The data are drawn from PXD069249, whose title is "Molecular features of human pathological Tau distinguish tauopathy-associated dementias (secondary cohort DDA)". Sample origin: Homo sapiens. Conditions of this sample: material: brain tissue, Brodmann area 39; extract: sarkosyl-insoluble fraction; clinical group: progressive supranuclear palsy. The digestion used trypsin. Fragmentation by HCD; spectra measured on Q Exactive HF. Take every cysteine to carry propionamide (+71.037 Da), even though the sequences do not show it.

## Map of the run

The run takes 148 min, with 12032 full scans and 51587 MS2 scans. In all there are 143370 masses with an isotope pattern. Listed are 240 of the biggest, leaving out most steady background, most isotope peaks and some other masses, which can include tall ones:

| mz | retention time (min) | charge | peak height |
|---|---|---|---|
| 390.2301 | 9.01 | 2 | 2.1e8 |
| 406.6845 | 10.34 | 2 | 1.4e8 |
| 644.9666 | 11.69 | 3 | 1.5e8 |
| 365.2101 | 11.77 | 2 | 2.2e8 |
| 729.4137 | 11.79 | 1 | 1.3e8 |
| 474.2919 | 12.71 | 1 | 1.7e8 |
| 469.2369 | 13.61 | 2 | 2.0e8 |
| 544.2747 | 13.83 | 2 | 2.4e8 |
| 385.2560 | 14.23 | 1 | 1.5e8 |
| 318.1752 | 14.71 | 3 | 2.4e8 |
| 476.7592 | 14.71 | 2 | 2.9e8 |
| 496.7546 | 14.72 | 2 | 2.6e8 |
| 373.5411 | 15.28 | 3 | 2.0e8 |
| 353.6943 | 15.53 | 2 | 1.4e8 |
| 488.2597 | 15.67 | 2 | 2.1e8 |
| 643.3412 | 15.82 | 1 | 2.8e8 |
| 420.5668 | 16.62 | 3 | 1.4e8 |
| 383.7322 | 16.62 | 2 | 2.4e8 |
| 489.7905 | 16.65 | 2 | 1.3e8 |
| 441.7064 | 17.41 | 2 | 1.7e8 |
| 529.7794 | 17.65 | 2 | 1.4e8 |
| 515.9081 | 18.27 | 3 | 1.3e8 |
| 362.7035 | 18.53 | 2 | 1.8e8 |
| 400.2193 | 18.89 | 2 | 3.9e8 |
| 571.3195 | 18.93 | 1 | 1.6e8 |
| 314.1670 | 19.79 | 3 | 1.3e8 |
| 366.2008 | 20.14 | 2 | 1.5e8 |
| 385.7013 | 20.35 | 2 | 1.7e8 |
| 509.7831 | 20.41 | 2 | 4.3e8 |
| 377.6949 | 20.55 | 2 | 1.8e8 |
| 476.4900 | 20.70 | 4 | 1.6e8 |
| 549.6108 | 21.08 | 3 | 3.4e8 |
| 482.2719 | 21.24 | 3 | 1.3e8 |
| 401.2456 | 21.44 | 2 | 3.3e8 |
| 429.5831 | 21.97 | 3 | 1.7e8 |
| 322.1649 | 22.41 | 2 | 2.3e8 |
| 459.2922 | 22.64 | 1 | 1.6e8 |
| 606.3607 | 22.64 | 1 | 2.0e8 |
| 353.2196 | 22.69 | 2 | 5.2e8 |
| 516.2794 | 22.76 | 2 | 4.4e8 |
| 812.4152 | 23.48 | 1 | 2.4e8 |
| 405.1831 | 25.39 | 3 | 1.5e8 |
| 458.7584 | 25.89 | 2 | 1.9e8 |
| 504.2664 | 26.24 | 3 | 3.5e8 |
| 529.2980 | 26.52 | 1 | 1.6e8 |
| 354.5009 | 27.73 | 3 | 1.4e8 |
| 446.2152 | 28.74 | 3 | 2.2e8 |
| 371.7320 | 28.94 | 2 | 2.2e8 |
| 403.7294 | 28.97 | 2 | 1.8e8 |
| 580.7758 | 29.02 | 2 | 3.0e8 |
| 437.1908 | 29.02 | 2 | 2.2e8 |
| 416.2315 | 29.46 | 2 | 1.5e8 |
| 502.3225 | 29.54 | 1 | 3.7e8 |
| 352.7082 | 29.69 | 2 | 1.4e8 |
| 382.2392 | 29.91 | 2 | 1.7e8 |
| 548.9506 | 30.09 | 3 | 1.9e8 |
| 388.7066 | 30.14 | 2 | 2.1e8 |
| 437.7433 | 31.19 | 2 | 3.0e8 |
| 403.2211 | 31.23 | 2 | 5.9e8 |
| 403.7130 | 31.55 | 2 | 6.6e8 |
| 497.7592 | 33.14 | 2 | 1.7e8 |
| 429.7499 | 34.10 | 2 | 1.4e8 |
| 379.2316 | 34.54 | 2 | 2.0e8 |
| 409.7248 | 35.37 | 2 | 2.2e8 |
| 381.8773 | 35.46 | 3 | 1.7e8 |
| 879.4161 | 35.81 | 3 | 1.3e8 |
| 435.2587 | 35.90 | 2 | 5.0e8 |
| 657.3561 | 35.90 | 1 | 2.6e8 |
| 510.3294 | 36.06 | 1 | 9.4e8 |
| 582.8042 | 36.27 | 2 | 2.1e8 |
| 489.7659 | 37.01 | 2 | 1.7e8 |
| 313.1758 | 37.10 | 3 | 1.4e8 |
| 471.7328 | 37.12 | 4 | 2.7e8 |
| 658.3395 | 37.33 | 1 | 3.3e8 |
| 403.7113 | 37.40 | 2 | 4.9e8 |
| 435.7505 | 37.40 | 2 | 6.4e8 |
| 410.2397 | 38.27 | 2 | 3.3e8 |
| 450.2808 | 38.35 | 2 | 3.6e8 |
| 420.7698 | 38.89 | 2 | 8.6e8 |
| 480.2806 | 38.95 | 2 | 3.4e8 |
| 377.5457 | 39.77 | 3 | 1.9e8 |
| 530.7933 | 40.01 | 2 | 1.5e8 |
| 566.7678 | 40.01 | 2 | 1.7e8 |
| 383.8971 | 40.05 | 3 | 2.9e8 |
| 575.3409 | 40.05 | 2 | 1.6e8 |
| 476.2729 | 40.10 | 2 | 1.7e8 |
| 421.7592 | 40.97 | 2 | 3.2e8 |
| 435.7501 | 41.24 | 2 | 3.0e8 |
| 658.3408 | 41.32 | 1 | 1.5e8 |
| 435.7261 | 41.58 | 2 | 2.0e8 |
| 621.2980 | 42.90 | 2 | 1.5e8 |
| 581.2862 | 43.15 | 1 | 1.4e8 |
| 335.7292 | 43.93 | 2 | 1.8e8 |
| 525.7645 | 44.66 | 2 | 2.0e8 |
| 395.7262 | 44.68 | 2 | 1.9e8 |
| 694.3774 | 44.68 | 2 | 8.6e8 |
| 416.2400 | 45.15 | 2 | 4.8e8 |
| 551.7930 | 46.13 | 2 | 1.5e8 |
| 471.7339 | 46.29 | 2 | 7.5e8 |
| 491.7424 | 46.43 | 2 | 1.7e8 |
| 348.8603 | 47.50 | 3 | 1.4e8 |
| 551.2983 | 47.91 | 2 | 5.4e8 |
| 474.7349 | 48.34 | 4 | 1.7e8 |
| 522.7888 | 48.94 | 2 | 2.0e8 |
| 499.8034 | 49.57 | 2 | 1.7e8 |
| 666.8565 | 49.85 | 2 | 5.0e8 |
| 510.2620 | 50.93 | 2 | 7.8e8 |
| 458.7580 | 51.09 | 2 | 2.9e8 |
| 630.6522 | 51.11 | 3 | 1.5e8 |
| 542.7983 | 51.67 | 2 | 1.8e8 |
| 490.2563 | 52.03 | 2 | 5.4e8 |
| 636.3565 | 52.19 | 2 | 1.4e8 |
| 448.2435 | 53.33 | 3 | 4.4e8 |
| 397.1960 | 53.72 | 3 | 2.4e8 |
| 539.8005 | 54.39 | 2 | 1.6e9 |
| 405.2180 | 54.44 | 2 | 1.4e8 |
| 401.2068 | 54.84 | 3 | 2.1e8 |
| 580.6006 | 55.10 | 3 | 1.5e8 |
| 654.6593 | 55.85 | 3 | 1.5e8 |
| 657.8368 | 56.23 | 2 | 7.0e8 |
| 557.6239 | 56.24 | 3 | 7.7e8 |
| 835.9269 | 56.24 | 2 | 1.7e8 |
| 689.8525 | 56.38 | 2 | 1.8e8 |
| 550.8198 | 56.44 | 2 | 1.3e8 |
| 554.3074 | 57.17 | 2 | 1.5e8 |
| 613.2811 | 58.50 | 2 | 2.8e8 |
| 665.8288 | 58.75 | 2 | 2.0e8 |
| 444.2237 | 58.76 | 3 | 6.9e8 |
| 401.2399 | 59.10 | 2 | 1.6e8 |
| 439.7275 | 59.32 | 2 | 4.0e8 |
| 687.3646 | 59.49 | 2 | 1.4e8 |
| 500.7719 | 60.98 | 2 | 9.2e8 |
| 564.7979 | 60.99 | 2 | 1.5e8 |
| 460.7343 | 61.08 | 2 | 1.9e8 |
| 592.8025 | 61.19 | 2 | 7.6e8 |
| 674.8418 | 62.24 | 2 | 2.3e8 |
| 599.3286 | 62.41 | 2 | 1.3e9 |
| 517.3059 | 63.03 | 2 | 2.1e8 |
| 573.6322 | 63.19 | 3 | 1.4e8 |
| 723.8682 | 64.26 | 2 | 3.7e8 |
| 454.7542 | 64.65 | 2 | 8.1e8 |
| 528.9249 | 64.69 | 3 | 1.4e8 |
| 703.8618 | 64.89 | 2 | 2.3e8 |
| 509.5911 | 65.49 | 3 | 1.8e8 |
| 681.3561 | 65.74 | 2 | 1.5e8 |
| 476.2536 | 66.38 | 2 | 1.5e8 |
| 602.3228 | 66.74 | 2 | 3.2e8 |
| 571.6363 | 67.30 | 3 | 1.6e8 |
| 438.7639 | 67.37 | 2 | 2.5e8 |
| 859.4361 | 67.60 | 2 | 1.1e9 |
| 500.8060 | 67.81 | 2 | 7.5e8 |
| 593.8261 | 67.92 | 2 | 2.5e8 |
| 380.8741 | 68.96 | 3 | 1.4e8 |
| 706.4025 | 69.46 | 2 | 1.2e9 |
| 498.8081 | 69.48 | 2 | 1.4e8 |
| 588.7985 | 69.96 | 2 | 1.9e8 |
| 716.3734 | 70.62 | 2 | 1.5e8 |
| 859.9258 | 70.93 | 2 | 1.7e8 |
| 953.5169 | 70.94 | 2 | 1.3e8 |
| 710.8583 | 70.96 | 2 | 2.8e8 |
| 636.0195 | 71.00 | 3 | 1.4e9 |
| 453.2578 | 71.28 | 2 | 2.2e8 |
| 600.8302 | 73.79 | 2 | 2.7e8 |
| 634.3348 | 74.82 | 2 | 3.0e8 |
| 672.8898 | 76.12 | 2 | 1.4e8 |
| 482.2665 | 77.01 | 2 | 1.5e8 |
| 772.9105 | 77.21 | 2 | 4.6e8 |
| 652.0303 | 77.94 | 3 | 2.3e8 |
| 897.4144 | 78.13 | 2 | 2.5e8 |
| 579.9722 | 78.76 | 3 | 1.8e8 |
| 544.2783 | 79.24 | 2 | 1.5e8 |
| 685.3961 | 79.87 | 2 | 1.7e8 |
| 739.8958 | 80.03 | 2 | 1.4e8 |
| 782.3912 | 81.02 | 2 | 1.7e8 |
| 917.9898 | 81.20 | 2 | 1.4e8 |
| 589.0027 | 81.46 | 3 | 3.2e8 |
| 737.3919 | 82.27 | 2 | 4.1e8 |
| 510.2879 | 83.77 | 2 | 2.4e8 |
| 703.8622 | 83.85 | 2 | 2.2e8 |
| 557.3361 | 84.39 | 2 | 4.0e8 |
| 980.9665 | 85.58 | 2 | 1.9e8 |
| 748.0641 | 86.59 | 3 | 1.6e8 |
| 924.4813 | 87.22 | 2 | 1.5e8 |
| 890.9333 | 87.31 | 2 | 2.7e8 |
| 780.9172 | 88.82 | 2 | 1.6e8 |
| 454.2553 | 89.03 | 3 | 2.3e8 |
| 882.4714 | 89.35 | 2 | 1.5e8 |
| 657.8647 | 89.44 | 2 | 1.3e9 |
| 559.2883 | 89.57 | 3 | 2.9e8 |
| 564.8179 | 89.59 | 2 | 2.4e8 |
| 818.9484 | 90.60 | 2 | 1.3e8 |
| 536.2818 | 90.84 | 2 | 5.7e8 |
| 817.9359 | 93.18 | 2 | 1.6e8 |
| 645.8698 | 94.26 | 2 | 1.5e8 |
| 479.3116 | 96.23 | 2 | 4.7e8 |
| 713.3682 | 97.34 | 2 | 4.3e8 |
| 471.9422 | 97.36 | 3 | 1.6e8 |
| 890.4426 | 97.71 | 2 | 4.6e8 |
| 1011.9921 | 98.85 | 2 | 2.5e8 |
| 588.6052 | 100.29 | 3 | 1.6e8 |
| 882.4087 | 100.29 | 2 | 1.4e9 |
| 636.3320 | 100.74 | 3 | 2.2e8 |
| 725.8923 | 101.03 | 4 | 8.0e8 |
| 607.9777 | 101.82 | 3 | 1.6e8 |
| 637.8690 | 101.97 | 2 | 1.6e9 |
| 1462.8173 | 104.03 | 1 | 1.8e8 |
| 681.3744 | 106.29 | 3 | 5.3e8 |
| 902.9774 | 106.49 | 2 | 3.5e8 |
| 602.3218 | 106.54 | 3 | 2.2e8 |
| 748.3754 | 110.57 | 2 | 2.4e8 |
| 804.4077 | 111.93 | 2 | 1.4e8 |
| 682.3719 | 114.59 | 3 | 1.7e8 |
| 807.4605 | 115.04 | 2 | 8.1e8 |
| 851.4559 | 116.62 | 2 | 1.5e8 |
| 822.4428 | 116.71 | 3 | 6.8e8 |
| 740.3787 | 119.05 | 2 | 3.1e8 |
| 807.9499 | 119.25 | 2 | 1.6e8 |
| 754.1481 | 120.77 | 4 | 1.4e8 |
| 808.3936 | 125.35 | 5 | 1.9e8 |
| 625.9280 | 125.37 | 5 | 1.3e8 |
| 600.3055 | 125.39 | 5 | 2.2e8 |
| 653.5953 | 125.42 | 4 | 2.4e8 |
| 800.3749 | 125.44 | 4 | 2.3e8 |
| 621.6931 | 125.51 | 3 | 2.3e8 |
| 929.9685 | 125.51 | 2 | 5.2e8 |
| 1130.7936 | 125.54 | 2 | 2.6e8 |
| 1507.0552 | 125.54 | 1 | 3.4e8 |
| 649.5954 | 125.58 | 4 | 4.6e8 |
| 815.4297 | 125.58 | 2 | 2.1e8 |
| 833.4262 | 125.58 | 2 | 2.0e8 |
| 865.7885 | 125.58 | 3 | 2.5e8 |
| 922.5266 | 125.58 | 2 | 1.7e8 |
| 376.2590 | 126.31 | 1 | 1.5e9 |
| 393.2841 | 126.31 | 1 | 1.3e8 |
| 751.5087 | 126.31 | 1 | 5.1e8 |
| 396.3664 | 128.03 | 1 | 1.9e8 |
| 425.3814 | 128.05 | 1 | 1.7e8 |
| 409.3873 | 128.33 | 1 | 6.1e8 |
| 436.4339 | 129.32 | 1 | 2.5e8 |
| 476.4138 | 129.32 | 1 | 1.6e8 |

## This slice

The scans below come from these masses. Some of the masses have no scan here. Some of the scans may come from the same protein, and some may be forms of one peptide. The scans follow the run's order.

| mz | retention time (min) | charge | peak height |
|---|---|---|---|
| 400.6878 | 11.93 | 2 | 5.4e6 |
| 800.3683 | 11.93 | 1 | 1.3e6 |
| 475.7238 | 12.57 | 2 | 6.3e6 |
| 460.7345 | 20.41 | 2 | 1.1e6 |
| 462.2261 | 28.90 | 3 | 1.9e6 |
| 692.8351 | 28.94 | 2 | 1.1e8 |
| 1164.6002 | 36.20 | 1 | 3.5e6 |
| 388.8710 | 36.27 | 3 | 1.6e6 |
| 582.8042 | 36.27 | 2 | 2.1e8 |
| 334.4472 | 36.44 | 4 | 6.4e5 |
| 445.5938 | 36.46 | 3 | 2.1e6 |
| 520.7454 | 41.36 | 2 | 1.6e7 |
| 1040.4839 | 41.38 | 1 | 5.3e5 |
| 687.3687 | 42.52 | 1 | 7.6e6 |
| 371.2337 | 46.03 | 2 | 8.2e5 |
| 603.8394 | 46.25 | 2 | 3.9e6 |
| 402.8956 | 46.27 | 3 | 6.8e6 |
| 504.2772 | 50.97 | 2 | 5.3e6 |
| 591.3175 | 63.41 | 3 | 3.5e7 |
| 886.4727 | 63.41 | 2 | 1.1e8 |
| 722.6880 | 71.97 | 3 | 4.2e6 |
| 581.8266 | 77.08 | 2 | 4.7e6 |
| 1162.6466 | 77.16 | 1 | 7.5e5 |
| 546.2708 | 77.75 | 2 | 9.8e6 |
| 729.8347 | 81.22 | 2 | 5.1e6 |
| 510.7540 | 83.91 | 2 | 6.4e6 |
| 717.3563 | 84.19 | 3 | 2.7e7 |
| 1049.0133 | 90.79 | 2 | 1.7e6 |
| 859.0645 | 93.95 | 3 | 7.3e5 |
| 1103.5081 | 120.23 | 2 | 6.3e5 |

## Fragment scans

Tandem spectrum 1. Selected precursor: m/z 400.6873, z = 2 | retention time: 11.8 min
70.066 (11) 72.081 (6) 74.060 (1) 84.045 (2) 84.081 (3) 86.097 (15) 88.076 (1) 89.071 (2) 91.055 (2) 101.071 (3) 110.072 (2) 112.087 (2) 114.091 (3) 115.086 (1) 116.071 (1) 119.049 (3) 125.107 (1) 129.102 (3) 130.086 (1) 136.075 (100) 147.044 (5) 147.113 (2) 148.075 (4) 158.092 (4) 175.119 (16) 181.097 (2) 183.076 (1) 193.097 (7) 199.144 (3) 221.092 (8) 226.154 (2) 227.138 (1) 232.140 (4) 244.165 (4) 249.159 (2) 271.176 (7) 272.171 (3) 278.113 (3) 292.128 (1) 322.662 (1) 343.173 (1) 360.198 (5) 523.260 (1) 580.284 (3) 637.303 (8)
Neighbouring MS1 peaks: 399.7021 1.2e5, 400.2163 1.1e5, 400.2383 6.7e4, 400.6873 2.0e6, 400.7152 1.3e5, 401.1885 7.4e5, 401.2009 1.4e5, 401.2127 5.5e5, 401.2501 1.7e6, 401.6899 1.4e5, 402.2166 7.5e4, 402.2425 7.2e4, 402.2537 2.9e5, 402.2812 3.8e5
Fragment annotation: 84.05 -> immonium Q-NH3 | 101.07 -> immonium Q | 112.09 -> immonium R-NH3 | 136.08 -> immonium Y | 158.09 -> y1-NH3 | 175.12 -> y1 | 193.10 -> a2 | 221.09 -> b2 | 232.14 -> y2 | 278.11 -> b3 | 292.13 -> internal YQ | 343.17 -> y3-NH3 | 360.20 -> y3 | 523.26 -> y4 | 580.28 -> y5 | 637.30 -> y6
What it could be:
1) YGGYQGR, 99%
From: Hyaluronan and proteoglycan link protein 1 (HAPLN1, P10915)

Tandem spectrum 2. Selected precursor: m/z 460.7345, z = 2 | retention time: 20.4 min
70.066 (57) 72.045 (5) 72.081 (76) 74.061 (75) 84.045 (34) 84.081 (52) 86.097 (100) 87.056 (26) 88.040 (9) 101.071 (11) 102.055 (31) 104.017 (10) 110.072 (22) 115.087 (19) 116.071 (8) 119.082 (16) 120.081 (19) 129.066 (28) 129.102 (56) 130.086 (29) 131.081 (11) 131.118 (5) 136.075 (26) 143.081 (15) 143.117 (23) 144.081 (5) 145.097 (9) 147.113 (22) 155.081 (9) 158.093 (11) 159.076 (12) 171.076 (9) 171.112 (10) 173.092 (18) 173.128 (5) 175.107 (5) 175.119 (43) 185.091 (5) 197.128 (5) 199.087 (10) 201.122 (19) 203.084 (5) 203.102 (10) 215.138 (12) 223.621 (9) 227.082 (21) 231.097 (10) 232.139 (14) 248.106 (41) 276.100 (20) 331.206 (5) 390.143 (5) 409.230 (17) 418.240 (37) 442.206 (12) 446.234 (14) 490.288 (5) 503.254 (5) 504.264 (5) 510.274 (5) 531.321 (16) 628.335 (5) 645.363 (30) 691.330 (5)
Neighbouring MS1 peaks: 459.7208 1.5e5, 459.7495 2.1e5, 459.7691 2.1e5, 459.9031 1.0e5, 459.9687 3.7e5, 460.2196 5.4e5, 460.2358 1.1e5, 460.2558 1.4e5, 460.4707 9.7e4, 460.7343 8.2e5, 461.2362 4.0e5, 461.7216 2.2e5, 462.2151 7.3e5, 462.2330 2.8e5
Fragment annotation: 72.08 -> immonium V | 74.06 -> a1 | 86.10 -> immonium L/I | 87.06 -> immonium N | 158.09 -> y1-NH3 | 175.12 -> y1 | 232.14 -> y2 | 248.11 -> a2 | 276.10 -> b2 | 331.21 -> y3 | 390.14 -> b3 | 418.24 -> y4 | 531.32 -> y5 | 628.34 -> y6-NH3 | 645.36 -> y6
What it could be:
1) TCNISVGR, 99%
From: Phytanoyl-CoA hydroxylase-interacting protein-like (PHYHIPL, Q96FC7) (or a close relative)

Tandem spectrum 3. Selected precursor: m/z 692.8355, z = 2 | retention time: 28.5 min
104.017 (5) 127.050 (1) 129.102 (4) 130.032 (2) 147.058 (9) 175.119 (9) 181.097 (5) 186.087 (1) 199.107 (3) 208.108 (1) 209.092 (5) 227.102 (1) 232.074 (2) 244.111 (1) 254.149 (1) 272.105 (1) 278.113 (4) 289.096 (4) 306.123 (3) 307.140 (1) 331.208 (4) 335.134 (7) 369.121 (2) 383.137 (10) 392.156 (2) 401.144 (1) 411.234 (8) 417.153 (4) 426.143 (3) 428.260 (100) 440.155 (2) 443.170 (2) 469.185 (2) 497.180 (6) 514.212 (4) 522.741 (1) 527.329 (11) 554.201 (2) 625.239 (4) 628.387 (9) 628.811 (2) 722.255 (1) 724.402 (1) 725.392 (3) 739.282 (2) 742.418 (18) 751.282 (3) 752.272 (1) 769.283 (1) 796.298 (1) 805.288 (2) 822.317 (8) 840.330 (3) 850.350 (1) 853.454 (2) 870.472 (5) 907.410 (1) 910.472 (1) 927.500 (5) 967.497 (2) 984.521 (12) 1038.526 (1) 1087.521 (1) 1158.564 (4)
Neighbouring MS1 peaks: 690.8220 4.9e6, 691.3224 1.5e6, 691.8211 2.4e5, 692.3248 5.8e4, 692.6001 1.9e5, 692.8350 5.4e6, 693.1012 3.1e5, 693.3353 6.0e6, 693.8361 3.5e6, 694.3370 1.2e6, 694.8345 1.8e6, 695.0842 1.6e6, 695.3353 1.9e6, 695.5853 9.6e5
Fragment annotation: 175.12 -> y1 | 186.09 -> internal GQ | 199.11 -> a2 | 209.09 -> b2-H2O | 227.10 -> b2 | 232.07 -> internal CG | 244.11 -> internal PC-CO | 254.15 -> internal VPG | 272.11 -> internal PC | 289.10 -> internal CGG | 331.21 -> y3 | 383.14 -> b3-H2O | 401.14 -> b3 | 411.23 -> y4-NH3 | 417.15 -> internal CGGQ | 428.26 -> y4 | 440.16 -> b4-H2O | 497.18 -> b5-H2O | 527.33 -> y5 | 625.24 -> b6-H2O | 724.40 -> y7-H2O | 725.39 -> y7-NH3 | 739.28 -> b7-H2O | 742.42 -> y7 | 840.33 -> b8-H2O | 853.45 -> y8-NH3 | 870.47 -> y8 | 910.47 -> y9-NH3 | 927.50 -> y9 | 967.50 -> y10-NH3 | 984.52 -> y10 | 1158.56 -> y11
What it could be:
1) EPCGGQNTVPGVR, 99%
From: Hyaluronan and proteoglycan link protein 1 (HAPLN1, P10915)

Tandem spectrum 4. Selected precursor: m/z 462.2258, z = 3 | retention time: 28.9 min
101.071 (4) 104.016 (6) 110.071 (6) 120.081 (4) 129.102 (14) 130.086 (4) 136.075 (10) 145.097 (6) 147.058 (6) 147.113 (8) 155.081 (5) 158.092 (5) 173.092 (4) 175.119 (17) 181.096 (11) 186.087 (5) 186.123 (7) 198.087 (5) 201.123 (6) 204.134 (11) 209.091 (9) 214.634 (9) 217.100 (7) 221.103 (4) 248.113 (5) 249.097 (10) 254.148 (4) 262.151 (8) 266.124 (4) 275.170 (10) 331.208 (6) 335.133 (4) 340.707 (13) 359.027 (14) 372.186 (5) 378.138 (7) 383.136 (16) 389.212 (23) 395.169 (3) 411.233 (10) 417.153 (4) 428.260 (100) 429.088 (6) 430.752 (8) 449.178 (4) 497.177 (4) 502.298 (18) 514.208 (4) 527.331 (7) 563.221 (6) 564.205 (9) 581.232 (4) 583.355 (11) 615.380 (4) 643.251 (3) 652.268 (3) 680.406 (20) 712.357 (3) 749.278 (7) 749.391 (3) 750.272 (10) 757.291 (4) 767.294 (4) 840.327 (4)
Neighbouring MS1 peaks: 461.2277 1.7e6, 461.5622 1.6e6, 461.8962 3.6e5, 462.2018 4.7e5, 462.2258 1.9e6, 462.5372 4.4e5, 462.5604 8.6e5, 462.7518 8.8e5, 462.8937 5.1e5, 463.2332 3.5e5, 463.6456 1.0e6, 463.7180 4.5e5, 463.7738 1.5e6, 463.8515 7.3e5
The same neutral mass as scan 3, at another charge and at about the same time. Recurring here: scan 3's y1, y3, y4 and y5.
Fragment annotation: 101.07 -> immonium Q | 158.09 -> y1-NH3 | 175.12 -> y1 | 209.09 -> b2-H2O | 214.63 -> y4^2 | 254.15 -> internal VPG | 331.21 -> y3 | 383.14 -> b3-H2O | 411.23 -> y4-NH3 | 417.15 -> internal CGGQ | 428.26 -> y4 | 497.18 -> b5-H2O | 514.21 -> internal PCGGQ | 527.33 -> y5 | 643.25 -> b6 | 757.29 -> b7 | 840.33 -> b8-H2O
What it could be:
1) EPCGGQNTVPGVR, 99%
From: Hyaluronan and proteoglycan link protein 1 (HAPLN1, P10915)

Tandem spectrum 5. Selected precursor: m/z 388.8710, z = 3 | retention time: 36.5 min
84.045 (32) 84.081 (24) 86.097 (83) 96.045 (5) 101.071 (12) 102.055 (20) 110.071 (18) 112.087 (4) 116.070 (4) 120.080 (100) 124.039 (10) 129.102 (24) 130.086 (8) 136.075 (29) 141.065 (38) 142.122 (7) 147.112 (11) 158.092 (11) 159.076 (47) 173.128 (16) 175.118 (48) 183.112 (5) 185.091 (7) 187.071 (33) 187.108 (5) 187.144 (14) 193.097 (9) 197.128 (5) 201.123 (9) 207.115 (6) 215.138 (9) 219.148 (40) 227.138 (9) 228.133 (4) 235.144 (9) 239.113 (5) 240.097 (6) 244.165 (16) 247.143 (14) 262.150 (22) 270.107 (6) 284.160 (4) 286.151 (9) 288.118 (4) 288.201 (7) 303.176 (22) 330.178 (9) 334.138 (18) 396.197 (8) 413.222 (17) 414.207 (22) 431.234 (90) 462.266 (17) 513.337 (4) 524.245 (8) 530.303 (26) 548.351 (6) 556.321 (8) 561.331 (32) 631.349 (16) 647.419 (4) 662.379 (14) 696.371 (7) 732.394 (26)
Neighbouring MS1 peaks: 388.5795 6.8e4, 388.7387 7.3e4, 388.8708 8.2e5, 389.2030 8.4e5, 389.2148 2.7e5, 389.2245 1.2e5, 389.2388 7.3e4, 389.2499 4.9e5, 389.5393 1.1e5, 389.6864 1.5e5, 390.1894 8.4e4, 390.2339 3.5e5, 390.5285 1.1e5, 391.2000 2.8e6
Fragment annotation: 84.05 -> immonium E-H2O | 101.07 -> immonium Q | 102.06 -> immonium E | 112.09 -> immonium R-NH3 | 120.08 -> immonium F | 158.09 -> y1-NH3 | 159.08 -> a2 | 173.13 -> internal VT-CO | 175.12 -> y1 | 183.11 -> internal VT-H2O | 187.07 -> b2 | 201.12 -> internal VT | 219.15 -> internal FV-CO | 228.13 -> internal VQ | 247.14 -> internal FV | 286.15 -> y2-NH3 | 303.18 -> y2 | 334.14 -> b3 | 413.22 -> y3-H2O | 414.21 -> y3-NH3 | 431.23 -> y3 | 530.30 -> y4 | 631.35 -> y5 | 732.39 -> y6
What it could be:
1) GEFVTTVQQR, 99%
From: Malate dehydrogenase, cytoplasmic (MDH1, P40925)

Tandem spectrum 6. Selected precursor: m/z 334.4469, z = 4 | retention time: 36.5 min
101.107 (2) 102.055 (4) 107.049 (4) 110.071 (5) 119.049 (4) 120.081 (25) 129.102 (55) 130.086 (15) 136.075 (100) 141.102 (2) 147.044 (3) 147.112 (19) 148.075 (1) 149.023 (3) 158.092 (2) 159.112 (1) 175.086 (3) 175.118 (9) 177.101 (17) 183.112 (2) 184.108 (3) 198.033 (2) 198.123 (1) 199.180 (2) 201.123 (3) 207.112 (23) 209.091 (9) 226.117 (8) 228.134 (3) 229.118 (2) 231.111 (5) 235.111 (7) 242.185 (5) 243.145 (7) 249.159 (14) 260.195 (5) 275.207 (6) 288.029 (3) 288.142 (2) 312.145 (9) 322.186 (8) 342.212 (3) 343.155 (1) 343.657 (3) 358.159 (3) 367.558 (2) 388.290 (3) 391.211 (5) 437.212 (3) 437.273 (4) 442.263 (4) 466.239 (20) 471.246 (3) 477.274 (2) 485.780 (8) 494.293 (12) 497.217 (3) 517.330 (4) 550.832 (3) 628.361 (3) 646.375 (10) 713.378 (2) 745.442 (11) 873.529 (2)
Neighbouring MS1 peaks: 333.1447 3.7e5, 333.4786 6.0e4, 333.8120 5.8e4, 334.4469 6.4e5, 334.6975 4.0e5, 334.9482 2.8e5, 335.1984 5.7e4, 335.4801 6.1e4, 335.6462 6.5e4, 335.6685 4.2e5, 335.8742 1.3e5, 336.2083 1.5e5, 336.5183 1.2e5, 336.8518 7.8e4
Fragment annotation: 101.11 -> immonium K | 102.06 -> immonium E | 129.10 -> y1-H2O | 130.09 -> y1-NH3 | 136.08 -> immonium Y | 147.11 -> y1 | 201.12 -> internal VE-CO | 207.11 -> a2 | 228.13 -> internal IN | 229.12 -> internal VE | 242.19 -> internal LK | 243.15 -> internal NK | 275.21 -> y2 | 342.21 -> internal NKV | 358.16 -> internal VEE | 367.56 -> y9^3 | 388.29 -> y3 | 437.27 -> y7^2 | 471.25 -> internal VEEL | 485.78 -> y8-NH3^2 | 494.29 -> y8^2 | 517.33 -> y4 | 550.83 -> y9^2 | 628.36 -> y5-H2O | 646.38 -> y5 | 745.44 -> y6 | 873.53 -> y7
What it could be:
1) AYINKVEELKK, 99%
From: Acyl-CoA-binding protein (DBI, P07108)

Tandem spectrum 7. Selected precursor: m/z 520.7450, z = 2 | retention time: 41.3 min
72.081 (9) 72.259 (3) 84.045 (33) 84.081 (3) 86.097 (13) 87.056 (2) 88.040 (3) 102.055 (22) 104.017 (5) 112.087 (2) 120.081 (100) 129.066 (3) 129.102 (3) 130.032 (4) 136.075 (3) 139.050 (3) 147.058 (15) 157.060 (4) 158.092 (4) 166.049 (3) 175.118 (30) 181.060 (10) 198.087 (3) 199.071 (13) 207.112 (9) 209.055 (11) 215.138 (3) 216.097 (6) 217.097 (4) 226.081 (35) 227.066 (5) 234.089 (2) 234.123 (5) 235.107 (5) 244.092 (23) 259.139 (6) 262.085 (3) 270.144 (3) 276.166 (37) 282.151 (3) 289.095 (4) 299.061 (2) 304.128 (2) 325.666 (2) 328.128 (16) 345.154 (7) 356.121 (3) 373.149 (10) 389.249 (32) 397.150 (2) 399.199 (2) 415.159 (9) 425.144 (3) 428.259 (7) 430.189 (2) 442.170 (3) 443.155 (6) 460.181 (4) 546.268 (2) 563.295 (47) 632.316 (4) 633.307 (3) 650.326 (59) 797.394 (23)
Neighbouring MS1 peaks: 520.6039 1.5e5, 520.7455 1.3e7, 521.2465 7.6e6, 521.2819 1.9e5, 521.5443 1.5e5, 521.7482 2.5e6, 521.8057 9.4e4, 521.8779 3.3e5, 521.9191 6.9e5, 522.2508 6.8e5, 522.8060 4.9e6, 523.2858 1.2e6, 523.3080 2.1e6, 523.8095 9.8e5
Fragment annotation: 84.05 -> immonium E-H2O | 86.10 -> immonium L/I | 87.06 -> immonium N | 102.06 -> a1 | 112.09 -> immonium R-NH3 | 120.08 -> immonium F | 158.09 -> y1-NH3 | 175.12 -> y1 | 207.11 -> internal FS-CO | 215.14 -> internal LT | 216.10 -> a2 | 217.10 -> internal FS-H2O | 226.08 -> b2-H2O | 227.07 -> b2-NH3 | 234.09 -> internal SC-CO | 235.11 -> internal FS | 244.09 -> b2 | 259.14 -> y2-NH3 | 262.09 -> internal SC | 276.17 -> y2 | 282.15 -> y4^2 | 325.67 -> y5^2 | 373.15 -> b3-H2O | 389.25 -> y3 | 399.20 -> y6^2 | 460.18 -> b4-H2O | 546.27 -> y4-NH3 | 563.30 -> y4 | 632.32 -> y5-H2O | 650.33 -> y5 | 797.39 -> y6
What it could be:
1) ENFSCLTR, 99%
From: Malate dehydrogenase, cytoplasmic (MDH1, P40925)

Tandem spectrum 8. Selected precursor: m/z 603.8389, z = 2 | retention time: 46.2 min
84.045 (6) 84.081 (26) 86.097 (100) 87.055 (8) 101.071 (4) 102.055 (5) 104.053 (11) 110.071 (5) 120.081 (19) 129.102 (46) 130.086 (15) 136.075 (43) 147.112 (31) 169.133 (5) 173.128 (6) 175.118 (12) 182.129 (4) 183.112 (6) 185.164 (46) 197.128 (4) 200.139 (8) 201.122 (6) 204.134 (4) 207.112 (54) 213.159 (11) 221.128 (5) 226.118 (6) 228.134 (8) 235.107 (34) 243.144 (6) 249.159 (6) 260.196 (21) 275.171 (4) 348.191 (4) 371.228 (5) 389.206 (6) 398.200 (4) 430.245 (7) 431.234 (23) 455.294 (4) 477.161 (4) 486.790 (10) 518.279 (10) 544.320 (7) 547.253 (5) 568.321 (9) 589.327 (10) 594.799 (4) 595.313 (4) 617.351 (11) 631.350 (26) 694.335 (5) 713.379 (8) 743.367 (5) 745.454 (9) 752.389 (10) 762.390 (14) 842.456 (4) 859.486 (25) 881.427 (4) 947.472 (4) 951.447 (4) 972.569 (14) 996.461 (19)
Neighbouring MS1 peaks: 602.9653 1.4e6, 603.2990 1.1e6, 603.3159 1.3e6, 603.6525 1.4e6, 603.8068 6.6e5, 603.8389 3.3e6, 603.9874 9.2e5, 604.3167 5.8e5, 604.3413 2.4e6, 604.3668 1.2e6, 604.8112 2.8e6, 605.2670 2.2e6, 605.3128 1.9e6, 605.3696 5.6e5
Against scan 6, the neutral mass is about 128.10 Da lighter. The peaks in common include that scan's y1. Shifted by that mass, divided by the ion's charge: scan 6's y3 to 260.20 (y2 here), y5 to 518.28 (y4 here), y6 to 617.35 (y5 here), y8^2 to 430.25 (y7^2 here), y9^2 to 486.79 (y8^2 here).
Fragment annotation: 84.05 -> immonium E-H2O | 84.08 -> immonium K-NH3 | 86.10 -> immonium L/I | 87.06 -> immonium N | 102.06 -> immonium E | 129.10 -> y1-H2O | 130.09 -> y1-NH3 | 136.08 -> immonium Y | 147.11 -> y1 | 200.14 -> internal IN-CO | 207.11 -> a2 | 228.13 -> internal IN | 235.11 -> b2 | 243.14 -> internal NK | 260.20 -> y2 | 348.19 -> b3 | 371.23 -> y3-H2O | 430.25 -> y7^2 | 455.29 -> internal INKV | 486.79 -> y8^2 | 518.28 -> y4 | 568.32 -> y9^2 | 617.35 -> y5 | 745.45 -> y6 | 842.46 -> y7-NH3 | 859.49 -> y7 | 947.47 -> b8 | 972.57 -> y8
What it could be:
1) AYINKVEELK, 99%
From: Acyl-CoA-binding protein (DBI, P07108)
Probable second peptide in the scan: LVDEYSLNAGK, 2+, precursor 604.81. Ions: 204.13 -> y2 | 213.16 -> b2 | 275.17 -> y3 | 589.33 -> y6 | 752.39 -> y7 | 996.46 -> y9

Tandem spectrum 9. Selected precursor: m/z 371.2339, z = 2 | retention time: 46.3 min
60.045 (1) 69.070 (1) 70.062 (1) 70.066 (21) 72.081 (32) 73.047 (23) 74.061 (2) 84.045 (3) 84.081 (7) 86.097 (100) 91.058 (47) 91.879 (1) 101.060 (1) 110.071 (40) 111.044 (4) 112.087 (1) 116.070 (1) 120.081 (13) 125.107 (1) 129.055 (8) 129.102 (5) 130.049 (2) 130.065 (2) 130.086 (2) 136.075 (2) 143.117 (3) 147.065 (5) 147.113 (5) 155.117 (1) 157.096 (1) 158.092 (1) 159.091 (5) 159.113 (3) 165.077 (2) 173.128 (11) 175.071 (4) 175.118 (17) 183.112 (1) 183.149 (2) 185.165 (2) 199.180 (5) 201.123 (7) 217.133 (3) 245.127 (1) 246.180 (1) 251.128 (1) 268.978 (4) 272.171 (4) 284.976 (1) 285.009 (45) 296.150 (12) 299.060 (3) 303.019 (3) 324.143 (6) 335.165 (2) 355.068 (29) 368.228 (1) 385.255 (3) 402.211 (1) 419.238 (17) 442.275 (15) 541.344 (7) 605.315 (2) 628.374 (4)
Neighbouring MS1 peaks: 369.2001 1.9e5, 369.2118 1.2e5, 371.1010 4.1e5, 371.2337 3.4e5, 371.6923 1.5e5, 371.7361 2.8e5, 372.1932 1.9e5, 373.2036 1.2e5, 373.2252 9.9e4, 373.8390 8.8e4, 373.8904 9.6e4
Fragment annotation: 60.05 -> immonium S | 70.07 -> immonium P | 72.08 -> immonium V | 86.10 -> immonium L/I | 112.09 -> immonium R-NH3 | 158.09 -> y1-NH3 | 173.13 -> a2 | 175.12 -> y1 | 183.11 -> b2-H2O | 201.12 -> b2 | 368.23 -> y3-NH3 | 385.26 -> y3 | 442.28 -> y4 | 541.34 -> y5 | 628.37 -> y6
What it could be:
1) LSVGPLR, 98%
From: Contactin-associated protein-like 2 (CNTNAP2, Q9UHC6) (or a close relative)

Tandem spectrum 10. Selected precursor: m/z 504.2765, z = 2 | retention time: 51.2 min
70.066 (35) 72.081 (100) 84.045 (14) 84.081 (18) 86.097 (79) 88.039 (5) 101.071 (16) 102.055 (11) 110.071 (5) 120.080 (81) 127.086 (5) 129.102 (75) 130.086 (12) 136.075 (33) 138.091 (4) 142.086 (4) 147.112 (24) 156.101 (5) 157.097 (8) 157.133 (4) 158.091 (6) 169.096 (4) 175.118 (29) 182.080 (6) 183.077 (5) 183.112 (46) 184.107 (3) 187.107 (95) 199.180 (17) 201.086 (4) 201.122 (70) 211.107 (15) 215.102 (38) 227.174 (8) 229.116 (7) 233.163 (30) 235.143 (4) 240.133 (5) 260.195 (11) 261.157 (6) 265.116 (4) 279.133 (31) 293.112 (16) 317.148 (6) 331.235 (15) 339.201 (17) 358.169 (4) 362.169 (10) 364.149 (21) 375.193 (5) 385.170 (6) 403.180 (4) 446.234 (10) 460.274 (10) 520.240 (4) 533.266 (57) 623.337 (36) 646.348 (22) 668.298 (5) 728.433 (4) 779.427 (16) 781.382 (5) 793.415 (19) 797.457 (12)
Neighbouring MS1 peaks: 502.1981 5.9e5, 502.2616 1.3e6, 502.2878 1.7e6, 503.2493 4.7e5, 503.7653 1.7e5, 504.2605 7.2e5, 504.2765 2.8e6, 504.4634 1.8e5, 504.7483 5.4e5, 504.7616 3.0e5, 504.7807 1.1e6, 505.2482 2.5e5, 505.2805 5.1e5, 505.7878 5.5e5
Fragment annotation: 72.08 -> immonium V | 84.05 -> immonium E-H2O | 84.08 -> immonium K-NH3 | 86.10 -> immonium L/I | 102.06 -> a1 | 129.10 -> y1-H2O | 130.09 -> y1-NH3 | 136.08 -> immonium Y | 147.11 -> y1 | 201.12 -> a2 | 211.11 -> b2-H2O | 229.12 -> b2 | 260.20 -> y2 | 331.24 -> y3 | 364.15 -> internal YEA | 460.27 -> y4 | 623.34 -> y5 | 779.43 -> y7
What it could be:
1) EVGVYEALK, 99%
From: Malate dehydrogenase, cytoplasmic (MDH1, P40925)

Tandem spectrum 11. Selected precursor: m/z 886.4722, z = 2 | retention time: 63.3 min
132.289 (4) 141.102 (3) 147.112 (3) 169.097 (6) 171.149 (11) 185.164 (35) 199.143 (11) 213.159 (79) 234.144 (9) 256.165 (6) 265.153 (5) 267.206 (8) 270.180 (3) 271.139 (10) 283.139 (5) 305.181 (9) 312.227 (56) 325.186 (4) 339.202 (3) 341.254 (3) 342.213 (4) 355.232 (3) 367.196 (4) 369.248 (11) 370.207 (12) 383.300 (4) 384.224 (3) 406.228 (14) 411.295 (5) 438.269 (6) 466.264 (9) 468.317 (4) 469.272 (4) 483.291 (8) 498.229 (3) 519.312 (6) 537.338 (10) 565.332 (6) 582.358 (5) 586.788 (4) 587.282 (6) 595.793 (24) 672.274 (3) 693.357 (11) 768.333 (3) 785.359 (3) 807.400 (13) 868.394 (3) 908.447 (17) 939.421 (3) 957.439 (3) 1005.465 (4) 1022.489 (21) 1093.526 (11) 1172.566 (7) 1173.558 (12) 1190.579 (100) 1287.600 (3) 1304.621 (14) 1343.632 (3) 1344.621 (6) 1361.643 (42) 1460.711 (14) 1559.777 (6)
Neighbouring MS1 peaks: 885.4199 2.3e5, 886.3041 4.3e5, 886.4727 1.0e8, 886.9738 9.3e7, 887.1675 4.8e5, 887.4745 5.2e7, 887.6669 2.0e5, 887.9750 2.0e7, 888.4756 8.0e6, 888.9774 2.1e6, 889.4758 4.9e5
Fragment annotation: 141.10 -> internal PA-CO | 147.11 -> y1 | 169.10 -> internal PA | 171.15 -> internal VV-CO | 185.16 -> a2 | 199.14 -> internal VV | 213.16 -> b2 | 234.14 -> y2 | 256.17 -> internal VVG | 271.14 -> internal VGN | 283.14 -> internal NPA | 305.18 -> y3 | 312.23 -> b3 | 369.25 -> internal IVVG | 370.21 -> internal VVGN | 383.30 -> a4 | 406.23 -> y4 | 411.30 -> b4 | 468.32 -> b5 | 498.23 -> internal PANTN | 519.31 -> y5 | 565.33 -> b6-NH3 | 582.36 -> b6 | 586.79 -> y11-H2O^2 | 587.28 -> y11-NH3^2 | 595.79 -> y11^2 | 672.27 -> internal PANTNC | 693.36 -> y6 | 807.40 -> y7 | 908.45 -> y8 | 1005.47 -> y9-NH3 | 1022.49 -> y9 | 1093.53 -> y10 | 1172.57 -> y11-H2O | 1173.56 -> y11-NH3 | 1190.58 -> y11 | 1287.60 -> y12-NH3 | 1304.62 -> y12 | 1343.63 -> y13-H2O | 1344.62 -> y13-NH3 | 1361.64 -> y13 | 1460.71 -> y14 | 1559.78 -> y15
What it could be:
1) VIVVGNPANTNCLTASK, 99%
From: Malate dehydrogenase, cytoplasmic (MDH1, P40925)

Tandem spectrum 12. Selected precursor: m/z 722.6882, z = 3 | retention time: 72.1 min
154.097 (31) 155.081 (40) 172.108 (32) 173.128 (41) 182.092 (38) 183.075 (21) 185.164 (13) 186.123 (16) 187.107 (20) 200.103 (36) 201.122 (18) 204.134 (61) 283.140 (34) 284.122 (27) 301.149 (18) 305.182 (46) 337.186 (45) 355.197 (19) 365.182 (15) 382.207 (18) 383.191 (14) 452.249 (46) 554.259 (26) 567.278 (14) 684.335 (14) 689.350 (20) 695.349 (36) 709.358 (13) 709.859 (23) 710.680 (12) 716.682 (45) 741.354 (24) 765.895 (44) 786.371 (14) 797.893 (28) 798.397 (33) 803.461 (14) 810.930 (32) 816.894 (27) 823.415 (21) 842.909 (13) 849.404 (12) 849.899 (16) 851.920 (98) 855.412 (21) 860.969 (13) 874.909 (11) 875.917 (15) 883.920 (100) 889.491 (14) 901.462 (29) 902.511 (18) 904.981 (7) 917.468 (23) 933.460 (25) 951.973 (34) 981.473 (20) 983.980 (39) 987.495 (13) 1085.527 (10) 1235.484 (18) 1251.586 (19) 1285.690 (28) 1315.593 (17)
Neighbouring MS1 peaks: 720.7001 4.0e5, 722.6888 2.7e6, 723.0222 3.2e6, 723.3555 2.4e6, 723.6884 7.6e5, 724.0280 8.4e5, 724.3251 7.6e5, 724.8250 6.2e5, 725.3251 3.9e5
Fragment annotation: 155.08 -> internal PG | 172.11 -> a2 | 173.13 -> internal TV-CO | 182.09 -> b2-H2O | 183.08 -> b2-NH3 | 186.12 -> y2-H2O | 187.11 -> y2-NH3 | 200.10 -> b2 | 201.12 -> internal TV | 204.13 -> y2 | 283.14 -> b3-H2O | 284.12 -> b3-NH3 | 301.15 -> b3 | 305.18 -> y3 | 382.21 -> b4-H2O | 383.19 -> b4-NH3 | 452.25 -> y4 | 554.26 -> b6-H2O | 567.28 -> y5 | 684.34 -> y12^2 | 709.36 -> y13-CH4SO^2 | 709.86 -> y13-CH4SO^2 iso1 | 716.68 -> parent-H2O^3 | 741.35 -> y13^2 | 765.90 -> y14-CH4SO^2 | 797.89 -> y14^2 | 798.40 -> y14^2 iso1 | 823.42 -> y15-CH4SO^2 | 849.40 -> b16-NH3^2 | 849.90 -> b16-NH3^2 iso1 | 851.92 -> y16-CH4SO^2 | 855.41 -> y15^2 | 874.91 -> y16-H2O^2 | 883.92 -> y16^2 | 901.46 -> y17-CH4SO^2 | 917.47 -> y9-CH4SO | 933.46 -> y17^2 | 981.47 -> y9 | 983.98 -> y18^2
What it could be:
1) QATVGDINTERPGM(+15.99)LDFTGK, 98%
From: Acyl-CoA-binding protein (DBI, P07108)

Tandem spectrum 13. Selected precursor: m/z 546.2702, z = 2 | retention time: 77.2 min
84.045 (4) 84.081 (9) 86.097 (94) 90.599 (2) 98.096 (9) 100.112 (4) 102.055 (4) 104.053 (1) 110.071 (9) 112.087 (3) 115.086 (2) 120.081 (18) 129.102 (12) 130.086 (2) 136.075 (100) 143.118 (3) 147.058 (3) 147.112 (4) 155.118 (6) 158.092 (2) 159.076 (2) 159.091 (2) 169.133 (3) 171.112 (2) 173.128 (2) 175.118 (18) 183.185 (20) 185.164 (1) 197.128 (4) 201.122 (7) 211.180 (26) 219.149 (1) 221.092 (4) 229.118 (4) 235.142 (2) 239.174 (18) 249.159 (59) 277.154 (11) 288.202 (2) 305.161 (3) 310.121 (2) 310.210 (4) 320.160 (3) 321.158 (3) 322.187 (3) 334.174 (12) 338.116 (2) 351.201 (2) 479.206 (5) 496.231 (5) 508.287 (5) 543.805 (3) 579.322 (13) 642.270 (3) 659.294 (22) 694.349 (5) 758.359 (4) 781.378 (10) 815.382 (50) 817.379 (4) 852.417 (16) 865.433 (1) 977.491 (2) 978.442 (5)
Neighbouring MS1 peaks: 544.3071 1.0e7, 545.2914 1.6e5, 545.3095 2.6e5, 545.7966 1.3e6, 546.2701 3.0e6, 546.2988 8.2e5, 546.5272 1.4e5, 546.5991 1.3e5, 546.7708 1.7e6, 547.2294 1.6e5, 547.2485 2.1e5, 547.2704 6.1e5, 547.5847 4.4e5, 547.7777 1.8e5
Fragment annotation: 86.10 -> immonium L/I | 112.09 -> immonium R-NH3 | 120.08 -> immonium F | 136.08 -> immonium Y | 158.09 -> y1-NH3 | 175.12 -> y1 | 221.09 -> internal YG | 249.16 -> a2 | 277.15 -> b2 | 305.16 -> y2-NH3 | 310.12 -> internal YC-CO | 320.16 -> internal YGV | 322.19 -> y2 | 334.17 -> b3 | 338.12 -> internal YC | 479.21 -> y3-NH3 | 496.23 -> y3 | 642.27 -> y4-NH3 | 659.29 -> y4 | 758.36 -> y5 | 815.38 -> y6 | 978.44 -> y7
What it could be:
1) LYGVYCFR, 99%
From: Hyaluronan and proteoglycan link protein 1 (HAPLN1, P10915)

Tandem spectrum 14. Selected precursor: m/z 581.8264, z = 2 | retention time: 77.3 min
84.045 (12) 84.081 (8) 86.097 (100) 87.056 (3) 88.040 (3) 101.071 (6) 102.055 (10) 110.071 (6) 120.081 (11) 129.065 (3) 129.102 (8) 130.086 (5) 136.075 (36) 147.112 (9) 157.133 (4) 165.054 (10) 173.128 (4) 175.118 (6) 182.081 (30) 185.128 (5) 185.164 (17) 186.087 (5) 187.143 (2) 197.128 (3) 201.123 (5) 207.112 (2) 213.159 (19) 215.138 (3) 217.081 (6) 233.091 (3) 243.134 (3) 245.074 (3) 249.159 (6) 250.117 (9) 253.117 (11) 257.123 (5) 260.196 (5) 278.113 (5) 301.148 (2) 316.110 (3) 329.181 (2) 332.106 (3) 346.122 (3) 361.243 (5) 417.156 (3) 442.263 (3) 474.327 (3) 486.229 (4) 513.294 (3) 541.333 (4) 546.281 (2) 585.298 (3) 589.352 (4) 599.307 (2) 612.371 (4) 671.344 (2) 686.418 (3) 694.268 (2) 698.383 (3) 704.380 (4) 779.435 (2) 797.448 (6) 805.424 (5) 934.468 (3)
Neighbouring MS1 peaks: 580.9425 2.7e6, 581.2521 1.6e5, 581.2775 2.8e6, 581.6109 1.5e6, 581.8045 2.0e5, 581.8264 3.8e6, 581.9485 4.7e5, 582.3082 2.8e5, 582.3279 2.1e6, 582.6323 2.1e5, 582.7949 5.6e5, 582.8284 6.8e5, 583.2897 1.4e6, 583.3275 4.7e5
Fragment annotation: 84.05 -> immonium Q-NH3 | 86.10 -> immonium L/I | 101.07 -> immonium Q | 129.07 -> internal GA | 136.08 -> immonium Y | 157.13 -> internal IA-CO | 173.13 -> internal VT-CO | 182.08 -> y1 | 185.13 -> internal IA | 185.16 -> a2 | 186.09 -> internal GQ | 201.12 -> internal VT | 213.16 -> b2 | 253.12 -> y2 | 257.12 -> internal AGQ | 301.15 -> internal TGAA | 329.18 -> internal VTGA | 541.33 -> b6 | 612.37 -> b7 | 779.44 -> b9-H2O | 797.45 -> b9
What it could be:
1) VLVTGAAGQIAY, 99%
From: Malate dehydrogenase, cytoplasmic (MDH1, P40925)

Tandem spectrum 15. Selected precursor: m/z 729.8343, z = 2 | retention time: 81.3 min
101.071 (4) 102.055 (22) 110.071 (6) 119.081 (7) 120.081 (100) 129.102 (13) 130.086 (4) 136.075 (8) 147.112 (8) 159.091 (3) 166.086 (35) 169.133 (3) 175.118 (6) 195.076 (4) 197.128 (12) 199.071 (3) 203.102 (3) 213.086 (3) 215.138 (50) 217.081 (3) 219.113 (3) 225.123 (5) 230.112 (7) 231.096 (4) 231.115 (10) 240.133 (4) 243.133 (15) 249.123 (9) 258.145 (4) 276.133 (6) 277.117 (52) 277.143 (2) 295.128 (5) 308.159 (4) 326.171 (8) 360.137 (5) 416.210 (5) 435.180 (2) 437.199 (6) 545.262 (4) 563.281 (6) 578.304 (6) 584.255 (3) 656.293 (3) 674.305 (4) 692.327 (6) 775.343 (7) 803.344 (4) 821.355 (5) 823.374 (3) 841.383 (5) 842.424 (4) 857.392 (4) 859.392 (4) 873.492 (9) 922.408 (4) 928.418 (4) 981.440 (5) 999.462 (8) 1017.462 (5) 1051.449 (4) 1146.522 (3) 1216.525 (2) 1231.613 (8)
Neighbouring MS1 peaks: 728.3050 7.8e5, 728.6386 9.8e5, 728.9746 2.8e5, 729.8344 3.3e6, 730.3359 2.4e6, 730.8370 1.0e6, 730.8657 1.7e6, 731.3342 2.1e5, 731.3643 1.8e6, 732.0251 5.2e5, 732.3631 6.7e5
Fragment annotation: 102.06 -> a1 | 120.08 -> immonium F | 166.09 -> y1 | 199.07 -> internal ES-H2O | 203.10 -> internal TE-CO | 213.09 -> internal TE-H2O | 215.14 -> a2 | 217.08 -> internal ES | 225.12 -> b2-H2O | 231.10 -> internal TE | 240.13 -> internal EK-H2O | 243.13 -> b2 | 258.15 -> internal EK | 277.12 -> y2-H2O | 295.13 -> y2 | 326.17 -> b3-H2O | 360.14 -> internal TEE | 416.21 -> internal KESA | 435.18 -> internal ESAF | 584.26 -> b5-H2O | 656.29 -> y11-H2O^2 | 841.38 -> b7-H2O | 857.39 -> y7 | 859.39 -> b7 | 928.42 -> b8-H2O | 999.46 -> b9-H2O | 1017.46 -> b9 | 1146.52 -> b10-H2O | 1216.53 -> y10
What it could be:
1) ELTEEKESAFEF, 99%
From: Malate dehydrogenase, cytoplasmic (MDH1, P40925)

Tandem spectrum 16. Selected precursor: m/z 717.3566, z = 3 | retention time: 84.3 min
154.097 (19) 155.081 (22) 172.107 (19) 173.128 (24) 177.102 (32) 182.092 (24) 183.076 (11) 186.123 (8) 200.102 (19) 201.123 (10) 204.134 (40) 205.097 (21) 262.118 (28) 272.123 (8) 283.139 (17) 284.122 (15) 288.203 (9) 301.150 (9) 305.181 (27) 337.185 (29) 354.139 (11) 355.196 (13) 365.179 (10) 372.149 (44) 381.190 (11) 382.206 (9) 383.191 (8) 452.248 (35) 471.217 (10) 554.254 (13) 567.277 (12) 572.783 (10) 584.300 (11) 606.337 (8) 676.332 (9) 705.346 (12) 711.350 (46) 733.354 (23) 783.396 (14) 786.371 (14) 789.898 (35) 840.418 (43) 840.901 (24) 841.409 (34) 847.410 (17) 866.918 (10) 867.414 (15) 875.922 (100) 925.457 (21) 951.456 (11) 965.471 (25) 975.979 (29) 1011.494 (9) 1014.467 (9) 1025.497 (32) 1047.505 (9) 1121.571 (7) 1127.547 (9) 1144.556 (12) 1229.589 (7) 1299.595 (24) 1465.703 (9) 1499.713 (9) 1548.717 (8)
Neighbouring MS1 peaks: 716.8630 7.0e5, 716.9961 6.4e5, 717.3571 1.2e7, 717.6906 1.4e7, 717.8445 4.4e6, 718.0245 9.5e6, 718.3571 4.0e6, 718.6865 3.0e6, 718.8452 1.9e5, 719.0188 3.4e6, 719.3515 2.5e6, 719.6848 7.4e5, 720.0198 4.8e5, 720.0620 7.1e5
Compared with scan 12, this peptide measures about 15.99 Da lighter. Recurring here: that scan's b2, b3, y2, y3, y4 and y5. Moved by the same mass, divided by the ion's charge: scan 12's y9 to 965.47, y12^2 to 676.33, y13^2 to 733.35, y14^2 to 789.90, y15^2 to 847.41.
Fragment annotation: 155.08 -> internal PG | 172.11 -> a2 | 173.13 -> internal TV-CO | 182.09 -> b2-H2O | 183.08 -> b2-NH3 | 186.12 -> y2-H2O | 200.10 -> b2 | 201.12 -> internal TV | 204.13 -> y2 | 272.12 -> internal VGD | 283.14 -> b3-H2O | 284.12 -> b3-NH3 | 301.15 -> b3 | 305.18 -> y3 | 382.21 -> b4-H2O | 383.19 -> b4-NH3 | 452.25 -> y4 | 554.25 -> b6-H2O | 567.28 -> y5 | 676.33 -> y12^2 | 711.35 -> parent-H2O^3 | 733.35 -> y13^2 | 789.90 -> y14^2 | 840.90 -> b16-H2O^2 | 841.41 -> b16-H2O^2 iso1 | 847.41 -> y15^2 | 866.92 -> y16-H2O^2 | 867.41 -> y16-NH3^2 | 875.92 -> y16^2 | 925.46 -> y17^2 | 965.47 -> y9 | 975.98 -> y18^2 | 1011.49 -> y19^2 | 1121.57 -> y10 | 1465.70 -> y13
What it could be:
1) QATVGDINTERPGMLDFTGK, 99%
From: Acyl-CoA-binding protein (DBI, P07108)

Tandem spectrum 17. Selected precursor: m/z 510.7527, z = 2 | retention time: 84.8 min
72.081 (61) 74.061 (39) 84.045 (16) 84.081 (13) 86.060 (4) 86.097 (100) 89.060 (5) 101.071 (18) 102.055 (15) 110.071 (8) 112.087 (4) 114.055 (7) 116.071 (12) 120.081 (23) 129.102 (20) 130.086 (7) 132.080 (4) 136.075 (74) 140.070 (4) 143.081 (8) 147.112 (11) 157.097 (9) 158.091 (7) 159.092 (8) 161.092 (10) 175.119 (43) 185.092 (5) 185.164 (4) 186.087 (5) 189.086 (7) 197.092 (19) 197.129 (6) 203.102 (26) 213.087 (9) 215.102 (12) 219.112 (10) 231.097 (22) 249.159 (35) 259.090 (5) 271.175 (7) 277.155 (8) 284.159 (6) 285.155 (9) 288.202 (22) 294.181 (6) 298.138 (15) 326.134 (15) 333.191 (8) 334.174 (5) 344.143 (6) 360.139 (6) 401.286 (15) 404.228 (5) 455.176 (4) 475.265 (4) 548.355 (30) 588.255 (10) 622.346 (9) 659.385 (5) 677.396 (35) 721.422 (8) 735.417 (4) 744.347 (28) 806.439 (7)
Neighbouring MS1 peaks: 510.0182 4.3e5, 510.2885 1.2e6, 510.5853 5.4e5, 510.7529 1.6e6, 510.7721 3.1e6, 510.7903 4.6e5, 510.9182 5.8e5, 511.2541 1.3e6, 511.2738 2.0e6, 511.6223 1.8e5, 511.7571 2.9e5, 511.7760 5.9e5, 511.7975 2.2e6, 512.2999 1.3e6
Fragment annotation: none
What it could be: not identified

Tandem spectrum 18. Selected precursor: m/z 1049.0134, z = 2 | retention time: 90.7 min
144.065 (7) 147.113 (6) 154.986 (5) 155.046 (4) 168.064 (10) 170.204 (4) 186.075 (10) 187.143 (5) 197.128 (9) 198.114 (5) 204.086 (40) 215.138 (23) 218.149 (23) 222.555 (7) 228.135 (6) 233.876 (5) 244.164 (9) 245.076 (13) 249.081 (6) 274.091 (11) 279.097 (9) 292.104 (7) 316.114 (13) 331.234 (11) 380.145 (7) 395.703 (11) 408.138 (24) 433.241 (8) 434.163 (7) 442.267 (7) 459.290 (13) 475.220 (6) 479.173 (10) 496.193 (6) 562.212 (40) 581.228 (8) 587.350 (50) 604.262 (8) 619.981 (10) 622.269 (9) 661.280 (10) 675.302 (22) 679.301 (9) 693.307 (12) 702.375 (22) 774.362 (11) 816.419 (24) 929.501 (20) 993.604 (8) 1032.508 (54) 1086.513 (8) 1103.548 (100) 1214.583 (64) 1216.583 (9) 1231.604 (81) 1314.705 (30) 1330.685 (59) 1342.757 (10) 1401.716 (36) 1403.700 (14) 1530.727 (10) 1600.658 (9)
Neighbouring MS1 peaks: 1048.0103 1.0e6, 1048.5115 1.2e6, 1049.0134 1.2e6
Fragment annotation: none
What it could be: no confident match

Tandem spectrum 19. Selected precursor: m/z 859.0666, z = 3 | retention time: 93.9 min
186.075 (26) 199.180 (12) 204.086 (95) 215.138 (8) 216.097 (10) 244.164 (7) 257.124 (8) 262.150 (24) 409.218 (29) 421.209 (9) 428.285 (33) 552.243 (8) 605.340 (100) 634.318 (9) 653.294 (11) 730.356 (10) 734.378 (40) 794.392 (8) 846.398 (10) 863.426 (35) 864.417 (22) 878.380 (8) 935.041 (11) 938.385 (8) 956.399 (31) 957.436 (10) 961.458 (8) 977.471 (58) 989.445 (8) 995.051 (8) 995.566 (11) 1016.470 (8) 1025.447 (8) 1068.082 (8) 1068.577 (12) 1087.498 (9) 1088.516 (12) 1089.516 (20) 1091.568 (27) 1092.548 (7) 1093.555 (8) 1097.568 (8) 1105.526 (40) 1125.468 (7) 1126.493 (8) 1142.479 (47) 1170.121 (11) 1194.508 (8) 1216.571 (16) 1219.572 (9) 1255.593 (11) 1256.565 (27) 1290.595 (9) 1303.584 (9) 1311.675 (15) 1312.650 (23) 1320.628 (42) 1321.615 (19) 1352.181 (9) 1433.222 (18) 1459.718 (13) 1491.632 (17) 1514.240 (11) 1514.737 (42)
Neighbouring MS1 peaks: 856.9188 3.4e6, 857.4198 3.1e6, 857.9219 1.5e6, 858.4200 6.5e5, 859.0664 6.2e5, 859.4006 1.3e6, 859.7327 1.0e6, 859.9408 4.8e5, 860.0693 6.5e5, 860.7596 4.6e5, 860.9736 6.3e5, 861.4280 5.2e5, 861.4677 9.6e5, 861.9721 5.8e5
Fragment annotation: 216.10 -> internal SQ | 257.12 -> internal QQ | 262.15 -> y2 | 409.22 -> y3 | 421.21 -> b3 | 552.24 -> b4 | 605.34 -> y5 | 653.29 -> b5 | 734.38 -> y6 | 846.40 -> y7-NH3 | 863.43 -> y7 | 938.39 -> b8-H2O | 956.40 -> b8 | 977.47 -> y8 | 1025.45 -> b17-H2O^2 | 1105.53 -> y9 | 1142.48 -> b9 | 1303.58 -> y11-NH3 | 1320.63 -> y11
What it could be:
1) KYEMTSDTWLSQQNEEPVFSR, 99%
From: Inactive dipeptidyl peptidase 10 (DPP10, Q8N608)

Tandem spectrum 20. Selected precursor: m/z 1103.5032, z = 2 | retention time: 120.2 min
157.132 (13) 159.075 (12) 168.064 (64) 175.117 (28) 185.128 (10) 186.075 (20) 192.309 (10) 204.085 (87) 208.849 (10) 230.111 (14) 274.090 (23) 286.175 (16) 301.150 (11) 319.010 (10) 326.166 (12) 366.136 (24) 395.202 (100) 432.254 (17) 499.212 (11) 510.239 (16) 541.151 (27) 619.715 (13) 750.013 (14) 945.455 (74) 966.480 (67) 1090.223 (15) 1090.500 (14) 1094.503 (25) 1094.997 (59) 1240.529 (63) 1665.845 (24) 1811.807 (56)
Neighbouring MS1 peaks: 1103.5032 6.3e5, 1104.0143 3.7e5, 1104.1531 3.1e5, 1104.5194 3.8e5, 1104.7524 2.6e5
Fragment annotation: none
What it could be: unassigned

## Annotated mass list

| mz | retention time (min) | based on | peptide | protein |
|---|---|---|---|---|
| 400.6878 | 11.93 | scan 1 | YGGYQGR | HAPLN1 |
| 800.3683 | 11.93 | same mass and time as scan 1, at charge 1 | YGGYQGR | HAPLN1 |
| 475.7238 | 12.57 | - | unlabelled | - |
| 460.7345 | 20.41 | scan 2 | TCNISVGR | PHYHIPL (or a close relative) |
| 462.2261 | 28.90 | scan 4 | EPCGGQNTVPGVR | HAPLN1 |
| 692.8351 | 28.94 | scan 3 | EPCGGQNTVPGVR | HAPLN1 |
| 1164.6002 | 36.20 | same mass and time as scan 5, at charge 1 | GEFVTTVQQR | MDH1 |
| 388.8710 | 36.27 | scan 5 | GEFVTTVQQR | MDH1 |
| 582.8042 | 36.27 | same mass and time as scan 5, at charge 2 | GEFVTTVQQR | MDH1 |
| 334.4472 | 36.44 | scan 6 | AYINKVEELKK | DBI |
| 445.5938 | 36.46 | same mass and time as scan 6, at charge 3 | AYINKVEELKK | DBI |
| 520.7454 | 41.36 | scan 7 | ENFSCLTR | MDH1 |
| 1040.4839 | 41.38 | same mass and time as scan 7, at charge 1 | ENFSCLTR | MDH1 |
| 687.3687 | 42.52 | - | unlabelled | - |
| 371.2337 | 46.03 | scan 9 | LSVGPLR | CNTNAP2 (or a close relative) |
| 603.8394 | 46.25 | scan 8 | AYINKVEELK | DBI |
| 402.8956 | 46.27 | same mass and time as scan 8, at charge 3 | AYINKVEELK | DBI |
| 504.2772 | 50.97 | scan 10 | EVGVYEALK | MDH1 |
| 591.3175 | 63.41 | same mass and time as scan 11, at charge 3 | VIVVGNPANTNCLTASK | MDH1 |
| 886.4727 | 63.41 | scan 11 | VIVVGNPANTNCLTASK | MDH1 |
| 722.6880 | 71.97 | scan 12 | QATVGDINTERPGM(+15.99)LDFTGK | DBI |
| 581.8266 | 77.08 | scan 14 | VLVTGAAGQIAY | MDH1 |
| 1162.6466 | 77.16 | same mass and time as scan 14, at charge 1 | VLVTGAAGQIAY | MDH1 |
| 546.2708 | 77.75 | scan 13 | LYGVYCFR | HAPLN1 |
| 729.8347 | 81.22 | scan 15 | ELTEEKESAFEF | MDH1 |
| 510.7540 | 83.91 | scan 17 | unlabelled | - |
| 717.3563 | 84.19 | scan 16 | QATVGDINTERPGMLDFTGK | DBI |
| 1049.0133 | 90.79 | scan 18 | unlabelled | - |
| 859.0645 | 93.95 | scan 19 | KYEMTSDTWLSQQNEEPVFSR | DPP10 |
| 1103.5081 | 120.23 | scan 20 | unlabelled | - |

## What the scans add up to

- Scans 1, 3, 4 and 13: 3 peptides of Hyaluronan and proteoglycan link protein 1 (HAPLN1, P10915). These scans cover residues 105-111, 224-236 and 344-351 of its 354 residues.
- Scans 5, 7, 10, 11, 14 and 15: 6 peptides of Malate dehydrogenase, cytoplasmic (MDH1, P40925). These scans cover residues 7-18, 126-142, 150-157, 206-214, 221-230 and 319-330 of its 334 residues.
- Scans 6, 8, 12 and 16: 3 peptides of Acyl-CoA-binding protein (DBI, P07108). These scans cover residues 34-53 and 73-83 of its 87 residues.